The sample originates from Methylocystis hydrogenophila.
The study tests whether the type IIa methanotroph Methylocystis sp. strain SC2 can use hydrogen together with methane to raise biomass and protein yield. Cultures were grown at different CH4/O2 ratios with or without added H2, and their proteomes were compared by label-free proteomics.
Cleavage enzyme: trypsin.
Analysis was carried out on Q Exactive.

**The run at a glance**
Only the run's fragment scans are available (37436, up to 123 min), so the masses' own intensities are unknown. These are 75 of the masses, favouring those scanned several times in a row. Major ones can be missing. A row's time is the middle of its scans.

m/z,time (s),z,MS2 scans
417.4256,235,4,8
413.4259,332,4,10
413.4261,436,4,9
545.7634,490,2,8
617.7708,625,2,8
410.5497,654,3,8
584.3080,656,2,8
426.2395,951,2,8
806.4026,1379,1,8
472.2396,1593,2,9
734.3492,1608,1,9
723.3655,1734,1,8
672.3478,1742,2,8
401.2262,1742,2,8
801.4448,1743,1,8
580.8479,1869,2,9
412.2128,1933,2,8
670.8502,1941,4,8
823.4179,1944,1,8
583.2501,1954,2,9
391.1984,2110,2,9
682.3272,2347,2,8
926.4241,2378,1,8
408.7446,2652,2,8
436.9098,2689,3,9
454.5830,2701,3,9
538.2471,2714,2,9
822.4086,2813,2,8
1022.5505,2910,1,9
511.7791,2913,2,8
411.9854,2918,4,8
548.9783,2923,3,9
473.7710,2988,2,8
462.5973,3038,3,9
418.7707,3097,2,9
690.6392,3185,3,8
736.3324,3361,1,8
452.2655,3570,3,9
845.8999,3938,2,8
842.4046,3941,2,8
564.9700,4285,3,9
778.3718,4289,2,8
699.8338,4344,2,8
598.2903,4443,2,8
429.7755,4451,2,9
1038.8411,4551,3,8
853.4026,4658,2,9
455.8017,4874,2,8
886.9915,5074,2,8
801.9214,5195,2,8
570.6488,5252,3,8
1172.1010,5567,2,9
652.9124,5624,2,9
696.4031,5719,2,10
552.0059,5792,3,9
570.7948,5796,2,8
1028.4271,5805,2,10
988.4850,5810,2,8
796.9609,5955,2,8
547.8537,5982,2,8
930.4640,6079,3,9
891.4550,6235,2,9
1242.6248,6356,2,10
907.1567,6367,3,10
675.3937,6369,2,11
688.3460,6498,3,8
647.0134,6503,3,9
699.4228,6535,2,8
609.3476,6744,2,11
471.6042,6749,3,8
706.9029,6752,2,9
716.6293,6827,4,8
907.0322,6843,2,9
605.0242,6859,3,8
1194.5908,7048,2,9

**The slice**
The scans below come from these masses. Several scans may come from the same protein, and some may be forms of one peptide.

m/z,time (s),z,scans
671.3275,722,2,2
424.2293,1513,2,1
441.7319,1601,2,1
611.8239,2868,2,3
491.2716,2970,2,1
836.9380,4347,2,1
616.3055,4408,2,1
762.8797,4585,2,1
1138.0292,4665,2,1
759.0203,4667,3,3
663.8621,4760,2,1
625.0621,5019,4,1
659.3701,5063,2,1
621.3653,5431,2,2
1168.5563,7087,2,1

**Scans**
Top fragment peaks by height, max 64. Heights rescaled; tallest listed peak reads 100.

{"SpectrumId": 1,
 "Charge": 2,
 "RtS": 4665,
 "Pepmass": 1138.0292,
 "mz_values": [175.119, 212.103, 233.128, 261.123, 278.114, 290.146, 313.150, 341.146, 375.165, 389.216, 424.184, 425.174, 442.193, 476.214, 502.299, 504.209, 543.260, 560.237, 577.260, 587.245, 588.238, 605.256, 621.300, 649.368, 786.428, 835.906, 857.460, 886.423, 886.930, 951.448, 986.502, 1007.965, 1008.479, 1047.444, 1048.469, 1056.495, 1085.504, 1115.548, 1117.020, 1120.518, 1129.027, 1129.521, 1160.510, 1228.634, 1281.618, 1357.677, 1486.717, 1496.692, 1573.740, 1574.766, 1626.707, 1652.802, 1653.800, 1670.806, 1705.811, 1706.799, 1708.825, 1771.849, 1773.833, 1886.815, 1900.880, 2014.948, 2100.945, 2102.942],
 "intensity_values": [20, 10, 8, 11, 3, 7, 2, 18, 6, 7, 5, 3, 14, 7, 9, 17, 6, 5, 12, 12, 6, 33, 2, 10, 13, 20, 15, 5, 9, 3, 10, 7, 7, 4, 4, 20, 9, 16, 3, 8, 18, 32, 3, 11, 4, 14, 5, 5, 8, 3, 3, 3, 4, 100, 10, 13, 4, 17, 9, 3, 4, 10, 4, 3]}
Ranked matches:
- YPNETPSEEIEEAHFLVDR | confident, 99%
From: Copper resistance protein CopD (EHO51_08585, A0A3G8M6N1, Methylocystis rosea)
Assignments: 1670.806 = y14, 605.256 = b5, 1129.521 = parent-NH3++, 835.906 = y14++, 175.119 = y1, 1056.495 = y18++, 341.146 = internal PNE, 1129.027 = parent-H2O++, 1771.849 = y15, 504.209 = b4, 1115.548 = y9, 857.460 = y7, 442.193 = internal PNET, 1357.677 = y11, 786.428 = y6, 577.260 = a5, 587.245 = b5-H2O, 261.123 = b2, 1228.634 = y10, 649.368 = y5, 212.103 = internal PN, 2014.948 = y17, 986.502 = y8, 502.299 = y4, 886.930 = y15++ M+1, 233.128 = a2, 1573.740 = y13, 290.146 = y2, 1007.965 = y17++, 476.214 = a4, 389.216 = y3, 375.165 = b3, 588.238 = b5-NH3, 886.423 = y15++, 1486.717 = y12, 1653.800 = y14-H2O M+1, 2100.945 = b18, 1900.880 = y16, 1652.802 = y14-H2O, 1626.707 = b14, 1160.510 = b10

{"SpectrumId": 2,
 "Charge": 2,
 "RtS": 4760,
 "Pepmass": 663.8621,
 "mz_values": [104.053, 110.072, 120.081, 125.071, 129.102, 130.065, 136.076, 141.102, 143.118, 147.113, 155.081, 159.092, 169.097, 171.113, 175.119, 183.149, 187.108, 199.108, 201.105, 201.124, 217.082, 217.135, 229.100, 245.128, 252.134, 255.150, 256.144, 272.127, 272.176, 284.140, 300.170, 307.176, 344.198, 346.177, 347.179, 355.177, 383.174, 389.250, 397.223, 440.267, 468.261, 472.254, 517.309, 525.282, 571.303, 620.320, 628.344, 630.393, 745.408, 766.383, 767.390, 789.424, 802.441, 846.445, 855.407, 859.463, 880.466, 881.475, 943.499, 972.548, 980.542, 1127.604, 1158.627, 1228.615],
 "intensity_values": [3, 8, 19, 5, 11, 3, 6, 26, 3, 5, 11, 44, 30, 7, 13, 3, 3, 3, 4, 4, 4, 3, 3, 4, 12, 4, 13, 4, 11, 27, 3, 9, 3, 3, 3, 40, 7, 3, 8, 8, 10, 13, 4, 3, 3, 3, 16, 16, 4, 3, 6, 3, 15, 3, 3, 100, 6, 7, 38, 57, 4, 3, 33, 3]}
Ranked matches:
- APWLGGDLQTLR | confident, 99%
From: Alpha/beta fold hydrolase (F7D13_13180, A0ABX6EKN0, Methylocystis rosea)
Assignments: 859.463 = y8, 972.548 = y9, 159.092 = imm. W, 355.177 = b3, 1158.627 = y10, 169.097 = b2, 284.140 = internal PW, 141.102 = a2, 628.344 = y11++, 630.393 = y5, 802.441 = y7, 256.144 = internal PW-CO, 175.119 = y1, 272.176 = internal WL-CO, 468.261 = b4, 397.223 = internal PWL, 440.267 = a4, 171.113 = internal LG, 517.309 = y4, 389.250 = y3, 143.118 = internal LG-CO, 525.282 = b5, 571.303 = y10-NH3++, 300.170 = internal WL

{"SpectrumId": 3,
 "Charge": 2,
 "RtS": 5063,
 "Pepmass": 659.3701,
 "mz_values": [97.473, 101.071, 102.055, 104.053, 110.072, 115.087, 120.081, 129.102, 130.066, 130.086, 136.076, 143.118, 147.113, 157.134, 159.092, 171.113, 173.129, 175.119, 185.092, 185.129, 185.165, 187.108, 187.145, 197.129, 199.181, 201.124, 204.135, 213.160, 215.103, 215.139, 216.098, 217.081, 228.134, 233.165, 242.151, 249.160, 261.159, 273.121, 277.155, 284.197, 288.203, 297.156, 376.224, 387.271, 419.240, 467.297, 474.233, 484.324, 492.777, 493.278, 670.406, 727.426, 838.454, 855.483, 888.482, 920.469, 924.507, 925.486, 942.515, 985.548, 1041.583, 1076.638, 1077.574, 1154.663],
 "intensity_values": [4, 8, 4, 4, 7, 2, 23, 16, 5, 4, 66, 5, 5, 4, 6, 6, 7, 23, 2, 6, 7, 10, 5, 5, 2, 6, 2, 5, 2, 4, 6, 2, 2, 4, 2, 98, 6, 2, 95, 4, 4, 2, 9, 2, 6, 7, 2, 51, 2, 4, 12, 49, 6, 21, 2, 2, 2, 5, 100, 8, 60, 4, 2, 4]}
Ranked matches:
- YLVSQGWPVLR | confident, 99%
From: Alpha/beta fold hydrolase (F7D13_13180, A0ABX6EKN0, Methylocystis rosea)
Assignments: 942.515 = y8, 249.160 = a2, 277.155 = b2, 136.076 = imm. Y, 1041.583 = y9, 484.324 = y4, 727.426 = y6, 175.119 = y1, 855.483 = y7, 670.406 = y5, 187.108 = internal VS, 376.224 = b3, 101.071 = imm. Q, 467.297 = y4-NH3, 185.165 = internal LV-CO, 216.098 = internal SQ, 838.454 = y7-NH3, 159.092 = imm. W, 213.160 = internal LV, 197.129 = internal PV, 925.486 = y8-NH3, 288.203 = y2, 1154.663 = y10, 273.121 = internal SQG, 924.507 = y8-H2O, 387.271 = y3

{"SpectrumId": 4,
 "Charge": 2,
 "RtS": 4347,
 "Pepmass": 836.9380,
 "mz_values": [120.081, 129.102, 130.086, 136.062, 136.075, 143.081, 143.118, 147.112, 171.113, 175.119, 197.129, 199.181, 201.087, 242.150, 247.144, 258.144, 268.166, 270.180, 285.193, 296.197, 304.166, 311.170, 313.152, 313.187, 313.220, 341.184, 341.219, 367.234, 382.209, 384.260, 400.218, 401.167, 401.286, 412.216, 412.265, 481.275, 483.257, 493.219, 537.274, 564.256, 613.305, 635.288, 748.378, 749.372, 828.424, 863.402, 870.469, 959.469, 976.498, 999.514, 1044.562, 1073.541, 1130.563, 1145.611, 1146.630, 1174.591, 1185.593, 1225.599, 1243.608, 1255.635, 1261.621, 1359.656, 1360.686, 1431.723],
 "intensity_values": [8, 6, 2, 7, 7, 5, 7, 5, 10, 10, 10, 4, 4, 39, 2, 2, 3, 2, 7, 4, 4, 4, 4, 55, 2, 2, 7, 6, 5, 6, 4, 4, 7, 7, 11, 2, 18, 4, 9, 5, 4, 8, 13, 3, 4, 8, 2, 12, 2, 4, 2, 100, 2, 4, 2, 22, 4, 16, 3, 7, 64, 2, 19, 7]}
Ranked matches:
- AAVAVSTPIDLAASC[+57.0215]AR | confident, 99%
From: Alpha/beta fold hydrolase (F7D13_13180, A0ABX6EKN0, Methylocystis rosea)
Assignments: 1073.541 = y10, 1261.621 = y12, 313.187 = b4, 242.150 = b3, 1174.591 = y11, 1360.686 = y13, 748.378 = y7, 959.469 = y9-NH3, 171.113 = internal AV, 175.119 = y1, 537.274 = y10++, 863.402 = y8, 635.288 = y6, 143.118 = internal AV-CO, 285.193 = a4, 341.219 = internal AVAV, 1431.723 = y14, 564.256 = y5, 143.081 = b2, 493.219 = y4, 828.424 = parent-NH3++, 1243.608 = y12-H2O, 270.180 = internal VAV, 481.275 = b6-H2O, 258.144 = internal AVS

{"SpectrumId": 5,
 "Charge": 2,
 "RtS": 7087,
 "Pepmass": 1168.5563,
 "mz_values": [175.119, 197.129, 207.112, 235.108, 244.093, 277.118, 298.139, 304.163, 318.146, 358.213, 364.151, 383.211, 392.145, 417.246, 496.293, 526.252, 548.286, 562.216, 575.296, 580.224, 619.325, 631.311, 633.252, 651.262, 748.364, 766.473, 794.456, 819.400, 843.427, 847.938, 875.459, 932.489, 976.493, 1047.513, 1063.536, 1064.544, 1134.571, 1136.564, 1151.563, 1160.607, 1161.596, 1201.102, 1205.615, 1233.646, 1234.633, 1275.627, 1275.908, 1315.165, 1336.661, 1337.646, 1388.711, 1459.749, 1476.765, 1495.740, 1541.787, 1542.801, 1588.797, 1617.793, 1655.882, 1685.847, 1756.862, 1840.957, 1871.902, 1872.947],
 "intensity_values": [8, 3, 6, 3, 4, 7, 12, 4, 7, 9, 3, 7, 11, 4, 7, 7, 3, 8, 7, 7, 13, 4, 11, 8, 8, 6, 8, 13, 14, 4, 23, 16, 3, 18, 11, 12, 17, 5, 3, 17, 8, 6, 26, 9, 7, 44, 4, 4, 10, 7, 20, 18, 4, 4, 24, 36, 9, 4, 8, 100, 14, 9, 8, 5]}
Ranked matches:
- TSFEDAPEAIDLDLAEAMIER | confident, 99%
From: DNA topoisomerase 4 subunit A (parC, A0ABX6EJZ8, Methylocystis rosea)
Assignments: 1685.847 = y15, 1275.627 = y11, 1388.711 = y12, 1047.513 = y9, 1459.749 = y13, 1160.607 = y10, 932.489 = y8, 843.427 = y15++, 1756.862 = y16, 819.400 = y7, 619.325 = y5, 298.139 = internal APE, 392.145 = internal FED, 633.252 = b6-H2O, 1588.797 = y14, 651.262 = b6, 1871.902 = y17, 175.119 = y1, 748.364 = y6, 562.216 = b5-H2O, 277.118 = internal FE, 318.146 = b3-H2O, 580.224 = b5, 526.252 = internal PEAID, 207.112 = internal SF-CO, 417.246 = y3, 304.163 = y2, 548.286 = y4, 364.151 = internal SFE, 235.108 = internal SF

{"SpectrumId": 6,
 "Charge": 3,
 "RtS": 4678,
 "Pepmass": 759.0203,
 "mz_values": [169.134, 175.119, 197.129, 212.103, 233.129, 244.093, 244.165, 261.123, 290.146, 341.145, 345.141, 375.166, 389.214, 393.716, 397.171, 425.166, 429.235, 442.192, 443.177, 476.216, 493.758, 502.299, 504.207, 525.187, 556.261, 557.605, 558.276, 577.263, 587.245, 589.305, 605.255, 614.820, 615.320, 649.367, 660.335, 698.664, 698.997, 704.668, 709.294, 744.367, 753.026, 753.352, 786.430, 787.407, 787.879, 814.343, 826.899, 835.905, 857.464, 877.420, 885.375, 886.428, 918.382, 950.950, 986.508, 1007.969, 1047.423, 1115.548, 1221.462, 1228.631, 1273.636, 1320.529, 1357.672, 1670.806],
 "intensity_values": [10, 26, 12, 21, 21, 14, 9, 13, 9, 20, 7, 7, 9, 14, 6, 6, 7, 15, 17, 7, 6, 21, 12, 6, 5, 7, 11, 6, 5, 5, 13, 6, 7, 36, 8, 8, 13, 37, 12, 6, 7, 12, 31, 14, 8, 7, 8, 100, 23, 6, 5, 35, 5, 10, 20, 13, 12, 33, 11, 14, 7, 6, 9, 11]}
The same neutral mass as scan 1, at another charge and at about the same time. Recurring here: scan 1's y8, y9, y10, y11, y14, y14++, y15++ and y17++.
Ranked matches:
- YPNETPSEEIEEAHFLVDR | confident, 98%
From: Copper resistance protein CopD (EHO51_08585, A0A3G8M6N1, Methylocystis rosea)
Assignments: 835.905 = y14++, 704.668 = y18+++, 649.367 = y5, 886.428 = y15++, 1115.548 = y9, 786.430 = y6, 175.119 = y1, 857.464 = y7, 233.129 = a2, 212.103 = internal PN, 502.299 = y4, 986.508 = y8, 341.145 = internal PNE, 443.177 = internal PSEE, 442.192 = internal PNET, 244.093 = internal NE, 1228.631 = y10, 393.716 = y6++, 1007.969 = y17++, 261.123 = b2, 605.255 = b5, 504.207 = b4, 1047.423 = b9, 753.352 = parent-NH3+++, 558.276 = y9++, 1670.806 = y14, 950.950 = y16++, 290.146 = y2, 389.214 = y3, 1357.672 = y11, 826.899 = y14-H2O++, 429.235 = y7++, 615.320 = y10++ M+1, 375.166 = b3, 476.216 = a4, 345.141 = internal NET, 614.820 = y10++, 877.420 = y15-H2O++, 493.758 = y8++, 577.263 = a5, 587.245 = b5-H2O, 556.261 = internal PSEEI, 918.382 = b8

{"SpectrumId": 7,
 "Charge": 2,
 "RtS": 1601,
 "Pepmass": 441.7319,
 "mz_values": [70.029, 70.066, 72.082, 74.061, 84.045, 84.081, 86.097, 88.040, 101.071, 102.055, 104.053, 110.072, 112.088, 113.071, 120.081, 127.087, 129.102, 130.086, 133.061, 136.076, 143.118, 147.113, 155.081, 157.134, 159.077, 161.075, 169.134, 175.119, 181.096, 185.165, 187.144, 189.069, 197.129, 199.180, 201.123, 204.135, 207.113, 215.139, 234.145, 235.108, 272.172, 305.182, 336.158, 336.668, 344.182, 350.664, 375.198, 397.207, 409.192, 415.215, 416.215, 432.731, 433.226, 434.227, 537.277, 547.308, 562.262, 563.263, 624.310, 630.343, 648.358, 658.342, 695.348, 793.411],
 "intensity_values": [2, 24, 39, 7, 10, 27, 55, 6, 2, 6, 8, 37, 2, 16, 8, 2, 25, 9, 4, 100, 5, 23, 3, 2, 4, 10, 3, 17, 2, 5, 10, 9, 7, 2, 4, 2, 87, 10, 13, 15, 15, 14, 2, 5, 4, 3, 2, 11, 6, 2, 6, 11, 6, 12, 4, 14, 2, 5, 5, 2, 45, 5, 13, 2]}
Ranked matches:
- AYTLEASK | confident, 99%
From: DNA topoisomerase 4 subunit A (parC, A0ABX6EJZ8, Methylocystis rosea)
Assignments: 136.076 = imm. Y, 207.113 = a2, 86.097 = imm. L/I, 648.358 = y6, 84.081 = imm. K-NH3, 129.102 = y1-H2O, 147.113 = y1, 235.108 = b2, 547.308 = y5, 305.182 = y3, 234.145 = y2, 434.227 = y4, 432.731 = parent-H2O++, 397.207 = y7-H2O++, 187.144 = internal TL-CO, 215.139 = internal TL, 84.045 = imm. E-H2O, 130.086 = y1-NH3, 74.061 = imm. T, 197.129 = internal TL-H2O, 102.055 = imm. E, 416.215 = y4-H2O, 159.077 = internal AS, 344.182 = internal TLE, 630.343 = y6-H2O, 336.158 = b3, 793.411 = y7-H2O

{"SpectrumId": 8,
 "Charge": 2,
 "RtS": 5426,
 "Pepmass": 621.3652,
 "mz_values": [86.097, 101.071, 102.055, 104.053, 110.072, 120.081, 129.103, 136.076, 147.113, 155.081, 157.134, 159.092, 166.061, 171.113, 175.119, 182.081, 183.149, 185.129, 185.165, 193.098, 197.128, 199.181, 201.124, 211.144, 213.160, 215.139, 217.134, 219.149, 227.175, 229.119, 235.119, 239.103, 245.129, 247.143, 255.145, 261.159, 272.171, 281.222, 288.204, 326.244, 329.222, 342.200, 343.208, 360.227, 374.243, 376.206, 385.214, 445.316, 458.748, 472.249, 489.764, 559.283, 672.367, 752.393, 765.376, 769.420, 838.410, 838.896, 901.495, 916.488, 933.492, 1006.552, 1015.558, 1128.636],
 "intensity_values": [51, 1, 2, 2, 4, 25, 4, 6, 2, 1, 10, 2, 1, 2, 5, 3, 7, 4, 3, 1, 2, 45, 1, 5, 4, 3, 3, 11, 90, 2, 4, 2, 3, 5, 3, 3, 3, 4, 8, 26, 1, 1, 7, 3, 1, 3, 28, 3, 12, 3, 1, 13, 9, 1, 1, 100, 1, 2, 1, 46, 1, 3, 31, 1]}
Ranked matches:
- LLVFPLSEAPR | confident, 99%
From: DNA topoisomerase 4 subunit A (parC, A0ABX6EJZ8, Methylocystis rosea)
Assignments: 769.420 = y7, 227.175 = b2, 86.097 = imm. L/I, 916.488 = y8, 199.181 = a2, 1015.558 = y9, 385.214 = y7++, 326.244 = b3, 120.081 = imm. F, 559.283 = y5, 458.748 = y8++, 219.149 = internal VF-CO, 672.367 = y6, 343.208 = y3, 183.149 = internal PL-CO, 175.119 = y1, 211.144 = internal PL, 247.143 = internal VF, 213.160 = internal LV, 272.171 = y2, 245.129 = internal FP, 217.134 = internal FP-CO, 255.145 = y2-NH3, 185.165 = internal LV-CO, 360.227 = internal LVF, 376.206 = y7-H2O++, 472.249 = y4, 102.055 = imm. E, 752.393 = y7-NH3, 201.124 = internal LS, 1128.636 = y10

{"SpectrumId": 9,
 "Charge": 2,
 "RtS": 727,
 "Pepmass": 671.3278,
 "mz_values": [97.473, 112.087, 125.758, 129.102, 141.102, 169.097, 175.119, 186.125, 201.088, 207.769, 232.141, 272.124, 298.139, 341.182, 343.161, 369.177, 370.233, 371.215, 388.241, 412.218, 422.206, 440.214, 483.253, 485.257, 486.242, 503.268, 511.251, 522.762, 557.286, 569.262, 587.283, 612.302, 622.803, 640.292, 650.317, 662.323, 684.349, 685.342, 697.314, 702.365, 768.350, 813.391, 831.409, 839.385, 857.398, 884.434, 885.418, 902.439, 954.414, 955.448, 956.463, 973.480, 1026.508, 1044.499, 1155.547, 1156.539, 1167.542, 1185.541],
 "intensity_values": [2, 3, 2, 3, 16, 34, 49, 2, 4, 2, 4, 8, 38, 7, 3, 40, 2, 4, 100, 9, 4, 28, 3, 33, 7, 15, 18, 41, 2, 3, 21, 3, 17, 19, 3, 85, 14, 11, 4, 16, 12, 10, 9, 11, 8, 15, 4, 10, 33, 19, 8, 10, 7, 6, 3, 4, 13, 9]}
Ranked matches: unidentified

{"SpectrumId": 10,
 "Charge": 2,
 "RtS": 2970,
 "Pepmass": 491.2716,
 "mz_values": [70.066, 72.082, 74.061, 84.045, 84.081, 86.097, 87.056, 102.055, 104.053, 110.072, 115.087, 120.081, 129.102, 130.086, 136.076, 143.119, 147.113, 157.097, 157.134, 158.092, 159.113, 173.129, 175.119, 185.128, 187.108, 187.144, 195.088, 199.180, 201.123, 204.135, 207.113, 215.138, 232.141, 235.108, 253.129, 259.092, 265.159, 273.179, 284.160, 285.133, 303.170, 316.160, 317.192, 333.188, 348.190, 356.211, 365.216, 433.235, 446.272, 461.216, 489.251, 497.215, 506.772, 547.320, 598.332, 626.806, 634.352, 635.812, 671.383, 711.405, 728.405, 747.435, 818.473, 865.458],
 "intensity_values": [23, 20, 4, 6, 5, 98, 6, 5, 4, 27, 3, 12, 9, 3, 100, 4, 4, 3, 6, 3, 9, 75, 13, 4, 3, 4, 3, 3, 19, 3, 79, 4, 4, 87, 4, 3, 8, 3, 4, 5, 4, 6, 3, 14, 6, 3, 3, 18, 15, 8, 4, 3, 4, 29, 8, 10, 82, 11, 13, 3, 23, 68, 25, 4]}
Ranked matches:
- YALSTITGR | confident, 99%
From: DNA topoisomerase 4 subunit A (parC, A0ABX6EJZ8, Methylocystis rosea)
Assignments: 136.076 = imm. Y, 86.097 = imm. L/I, 235.108 = b2, 634.352 = y6, 207.113 = a2, 173.129 = internal LS-CO, 747.435 = y7, 547.320 = y5, 818.473 = y8, 201.123 = internal LS, 446.272 = y4, 333.188 = y3, 175.119 = y1, 265.159 = y5-H2O++, 348.190 = b3, 316.160 = y3-NH3, 157.134 = internal AL-CO, 185.128 = internal AL, 74.061 = imm. T, 187.144 = internal TI-CO, 215.138 = internal TI, 232.141 = y2, 158.092 = y1-NH3, 365.216 = y7-H2O++

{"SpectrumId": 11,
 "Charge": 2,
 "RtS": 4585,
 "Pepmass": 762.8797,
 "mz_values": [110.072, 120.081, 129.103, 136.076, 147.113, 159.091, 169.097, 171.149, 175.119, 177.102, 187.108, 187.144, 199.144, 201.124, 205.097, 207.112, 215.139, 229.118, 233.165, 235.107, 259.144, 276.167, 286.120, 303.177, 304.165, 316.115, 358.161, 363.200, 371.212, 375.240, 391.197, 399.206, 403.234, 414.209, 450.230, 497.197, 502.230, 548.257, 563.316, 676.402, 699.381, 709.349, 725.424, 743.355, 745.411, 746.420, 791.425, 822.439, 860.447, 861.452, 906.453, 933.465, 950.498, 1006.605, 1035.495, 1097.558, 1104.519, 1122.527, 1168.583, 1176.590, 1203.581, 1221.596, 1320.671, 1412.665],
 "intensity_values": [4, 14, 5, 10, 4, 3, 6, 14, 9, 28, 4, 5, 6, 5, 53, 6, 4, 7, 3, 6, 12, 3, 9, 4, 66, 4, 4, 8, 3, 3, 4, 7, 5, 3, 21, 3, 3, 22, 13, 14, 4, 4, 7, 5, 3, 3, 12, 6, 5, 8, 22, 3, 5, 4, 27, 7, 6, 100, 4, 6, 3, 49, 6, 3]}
Ranked matches:
- GFVVSEDDLLSSTR | confident, 99%
From: DNA topoisomerase 4 subunit A (parC, A0ABX6EJZ8, Methylocystis rosea)
Assignments: 1122.527 = y10, 304.165 = b3, 205.097 = b2, 1221.596 = y11, 177.102 = a2, 1035.495 = y9, 906.453 = y8, 450.230 = y4, 120.081 = imm. F, 171.149 = internal VV-CO, 676.402 = y6, 563.316 = y5, 791.425 = y7, 175.119 = y1, 363.200 = y3, 229.118 = internal DL, 199.144 = internal VV, 1104.519 = y10-H2O, 1320.671 = y12, 169.097 = internal VS-H2O, 403.234 = b4, 201.124 = internal LS, 187.108 = internal VS, 276.167 = y2, 375.240 = a4, 1203.581 = y11-H2O

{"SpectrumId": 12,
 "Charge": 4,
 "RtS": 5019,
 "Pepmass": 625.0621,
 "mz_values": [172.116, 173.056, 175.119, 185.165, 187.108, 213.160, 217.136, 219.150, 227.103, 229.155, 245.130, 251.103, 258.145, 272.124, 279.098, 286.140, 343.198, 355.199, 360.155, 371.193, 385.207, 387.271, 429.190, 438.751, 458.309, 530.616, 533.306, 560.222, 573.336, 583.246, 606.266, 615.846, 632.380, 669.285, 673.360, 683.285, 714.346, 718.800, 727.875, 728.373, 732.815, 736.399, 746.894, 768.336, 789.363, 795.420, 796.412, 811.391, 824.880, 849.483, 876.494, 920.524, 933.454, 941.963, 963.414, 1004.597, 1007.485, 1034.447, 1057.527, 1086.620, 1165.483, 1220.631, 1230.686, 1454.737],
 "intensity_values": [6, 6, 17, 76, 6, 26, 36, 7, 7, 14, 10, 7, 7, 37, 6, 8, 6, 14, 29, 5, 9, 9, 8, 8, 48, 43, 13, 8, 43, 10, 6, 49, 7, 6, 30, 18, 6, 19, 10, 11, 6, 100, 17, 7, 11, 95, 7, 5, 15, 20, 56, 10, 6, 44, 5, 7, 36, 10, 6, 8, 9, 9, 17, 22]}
Ranked matches:
- IVGDVMGSFHPHGDQAIYDALVR | confident, 99%
From: DNA topoisomerase 4 subunit A (parC, A0ABX6EJZ8, Methylocystis rosea)
Assignments: 736.399 = y6, 185.165 = a2, 458.309 = y4, 941.963 = y17++, 573.336 = y5, 272.124 = internal VGD, 1007.485 = y18++, 213.160 = b2, 1454.737 = y13, 849.483 = y7, 175.119 = y1, 824.880 = b16++, 728.373 = y13++ M+1, 789.363 = b15++, 727.875 = y13++, 920.524 = y8, 1220.631 = y11, 387.271 = y3, 385.207 = b4, 429.190 = internal GSFH, 251.103 = internal YD-CO, 606.266 = internal PHGDQA, 933.454 = y17-NH3++, 173.056 = internal GD, 279.098 = internal YD, 371.193 = internal VGDV

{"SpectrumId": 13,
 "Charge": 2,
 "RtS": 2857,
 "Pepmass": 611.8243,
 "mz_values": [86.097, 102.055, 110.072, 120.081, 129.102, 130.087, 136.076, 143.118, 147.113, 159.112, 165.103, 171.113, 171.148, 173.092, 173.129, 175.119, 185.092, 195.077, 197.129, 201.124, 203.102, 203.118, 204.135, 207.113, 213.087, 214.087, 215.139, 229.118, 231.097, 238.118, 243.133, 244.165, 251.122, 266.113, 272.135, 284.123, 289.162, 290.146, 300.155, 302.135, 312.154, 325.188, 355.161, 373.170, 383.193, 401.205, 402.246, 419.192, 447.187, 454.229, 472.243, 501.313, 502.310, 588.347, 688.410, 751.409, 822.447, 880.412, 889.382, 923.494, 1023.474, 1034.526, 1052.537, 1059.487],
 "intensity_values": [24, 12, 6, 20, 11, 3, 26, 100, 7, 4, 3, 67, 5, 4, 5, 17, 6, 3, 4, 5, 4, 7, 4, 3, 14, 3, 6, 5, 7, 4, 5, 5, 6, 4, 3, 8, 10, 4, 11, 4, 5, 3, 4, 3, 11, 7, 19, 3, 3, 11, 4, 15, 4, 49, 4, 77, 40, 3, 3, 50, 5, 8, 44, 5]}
Ranked matches:
- AVETAYSVINR | confident, 99%
From: Copper resistance protein CopD (EHO51_08585, A0A3G8M6N1, Methylocystis rosea)
Assignments: 143.118 = a2, 751.409 = y6, 171.113 = b2, 923.494 = y8, 588.347 = y5, 1052.537 = y9, 822.447 = y7, 136.076 = imm. Y, 86.097 = imm. L/I, 402.246 = y3, 175.119 = y1, 501.313 = y4, 213.087 = internal ET-H2O, 102.055 = imm. E, 383.193 = b4-H2O, 454.229 = b5-H2O, 300.155 = b3, 289.162 = y2, 1034.526 = y9-H2O, 284.123 = internal ETA-H2O, 231.097 = internal ET, 401.205 = b4, 229.118 = internal VE, 201.124 = internal VE-CO, 472.243 = b5, 203.102 = internal ET-CO, 302.135 = internal ETA, 173.092 = internal TA, 272.135 = y2-NH3

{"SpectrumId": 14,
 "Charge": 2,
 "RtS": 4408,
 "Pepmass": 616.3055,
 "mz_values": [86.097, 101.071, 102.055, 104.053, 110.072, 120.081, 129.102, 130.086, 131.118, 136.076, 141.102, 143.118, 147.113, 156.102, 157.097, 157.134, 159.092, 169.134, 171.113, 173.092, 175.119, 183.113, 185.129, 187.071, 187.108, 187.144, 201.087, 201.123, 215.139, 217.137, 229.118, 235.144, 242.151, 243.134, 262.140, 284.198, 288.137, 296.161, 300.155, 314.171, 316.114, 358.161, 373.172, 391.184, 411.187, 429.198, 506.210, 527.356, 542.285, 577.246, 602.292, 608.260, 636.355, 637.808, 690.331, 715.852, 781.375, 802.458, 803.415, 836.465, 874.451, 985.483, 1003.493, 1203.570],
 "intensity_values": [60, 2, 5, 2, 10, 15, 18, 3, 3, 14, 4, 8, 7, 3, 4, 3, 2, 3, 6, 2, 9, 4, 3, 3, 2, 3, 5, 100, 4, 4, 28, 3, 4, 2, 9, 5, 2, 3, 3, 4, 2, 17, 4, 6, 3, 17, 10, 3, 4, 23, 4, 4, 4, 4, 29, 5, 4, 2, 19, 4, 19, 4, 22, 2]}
Ranked matches:
- DIEALLADEDK | confident, 99%
From: a variant or close relative of DNA topoisomerase 4 subunit A (parC, A0ABX6EJZ8, Methylocystis rosea)
Assignments: 201.123 = a2, 86.097 = imm. L/I, 690.331 = y6, 229.118 = b2, 577.246 = y5, 1003.493 = y9, 874.451 = y8, 803.415 = y7, 129.102 = y1-H2O, 358.161 = b3, 429.198 = b4, 506.210 = y4, 262.140 = y2, 147.113 = y1, 391.184 = y3, 201.087 = internal EA, 102.055 = imm. E, 314.171 = internal IEA, 985.483 = y9-H2O, 373.172 = y3-H2O, 215.139 = internal IE-CO, 542.285 = b5, 157.134 = internal AL-CO, 187.071 = internal AD, 296.161 = internal IEA-H2O, 130.086 = y1-NH3, 185.129 = internal AL, 300.155 = internal LAD, 411.187 = b4-H2O, 243.134 = internal IE, 316.114 = internal ADE, 173.092 = internal EA-CO

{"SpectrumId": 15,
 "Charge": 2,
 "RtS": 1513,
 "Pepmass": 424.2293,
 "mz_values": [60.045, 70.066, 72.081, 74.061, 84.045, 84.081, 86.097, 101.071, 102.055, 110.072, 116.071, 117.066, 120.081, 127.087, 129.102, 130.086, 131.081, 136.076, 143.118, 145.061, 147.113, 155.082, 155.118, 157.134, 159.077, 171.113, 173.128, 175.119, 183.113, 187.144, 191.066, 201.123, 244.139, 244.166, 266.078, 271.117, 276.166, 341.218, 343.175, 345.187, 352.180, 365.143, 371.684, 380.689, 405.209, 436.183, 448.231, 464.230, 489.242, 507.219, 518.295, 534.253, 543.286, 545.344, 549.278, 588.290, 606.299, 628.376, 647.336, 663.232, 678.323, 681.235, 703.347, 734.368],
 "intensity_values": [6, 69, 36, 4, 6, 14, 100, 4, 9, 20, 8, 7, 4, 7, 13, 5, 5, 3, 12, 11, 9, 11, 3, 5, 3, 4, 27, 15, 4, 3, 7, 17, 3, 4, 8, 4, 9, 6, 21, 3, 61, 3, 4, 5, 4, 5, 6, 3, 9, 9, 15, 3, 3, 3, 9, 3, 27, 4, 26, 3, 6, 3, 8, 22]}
Ranked matches:
- LSELETR | confident, 99%
From: DNA topoisomerase 4 subunit A (parC, A0ABX6EJZ8, Methylocystis rosea)
Assignments: 86.097 = imm. L/I, 173.128 = a2, 647.336 = y5, 734.368 = y6, 201.123 = b2, 175.119 = y1, 518.295 = y4, 276.166 = y2, 102.055 = imm. E, 60.045 = imm. S, 84.045 = imm. E-H2O, 74.061 = imm. T, 183.113 = b2-H2O, 405.209 = y3
Probably mixed in: SGPGTSWR [z=2] - 145.061 = b2, 448.231 = y3, 549.278 = y4, 606.299 = y5, 703.347 = y6

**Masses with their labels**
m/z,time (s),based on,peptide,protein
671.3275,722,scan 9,unassigned,-
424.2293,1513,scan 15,LSELETR,parC
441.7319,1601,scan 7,AYTLEASK,parC
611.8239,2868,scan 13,AVETAYSVINR,Copper resistance protein CopD (A0A3G8M6N1)
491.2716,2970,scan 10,YALSTITGR,parC
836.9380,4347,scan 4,AAVAVSTPIDLAASC[+57.0215]AR,Alpha/beta fold hydrolase (A0ABX6EKN0)
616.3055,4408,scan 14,DIEALLADEDK,a variant or close relative of parC
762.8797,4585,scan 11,GFVVSEDDLLSSTR,parC
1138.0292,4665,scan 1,YPNETPSEEIEEAHFLVDR,Copper resistance protein CopD (A0A3G8M6N1)
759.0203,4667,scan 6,YPNETPSEEIEEAHFLVDR,Copper resistance protein CopD (A0A3G8M6N1)
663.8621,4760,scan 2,APWLGGDLQTLR,Alpha/beta fold hydrolase (A0ABX6EKN0)
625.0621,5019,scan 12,IVGDVMGSFHPHGDQAIYDALVR,parC
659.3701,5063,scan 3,YLVSQGWPVLR,Alpha/beta fold hydrolase (A0ABX6EKN0)
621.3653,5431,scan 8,LLVFPLSEAPR,parC
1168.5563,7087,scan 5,TSFEDAPEAIDLDLAEAMIER,parC

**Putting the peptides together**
- Scans 1, 6 and 13: 2 peptides of Copper resistance protein CopD (EHO51_08585, A0A3G8M6N1, Methylocystis rosea). These scans cover residues 571-600 of its 641 residues.
- Scans 2, 3 and 4: 3 peptides of Alpha/beta fold hydrolase (F7D13_13180, A0ABX6EKN0, Methylocystis rosea). These scans cover residues 19-30, 93-103 and 171-187 of its 343 residues.
- Scans 5, 7, 8, 10, 11, 12, 14 and 15: 8 peptides of DNA topoisomerase 4 subunit A (parC, A0ABX6EJZ8, Methylocystis rosea) or of its close relatives.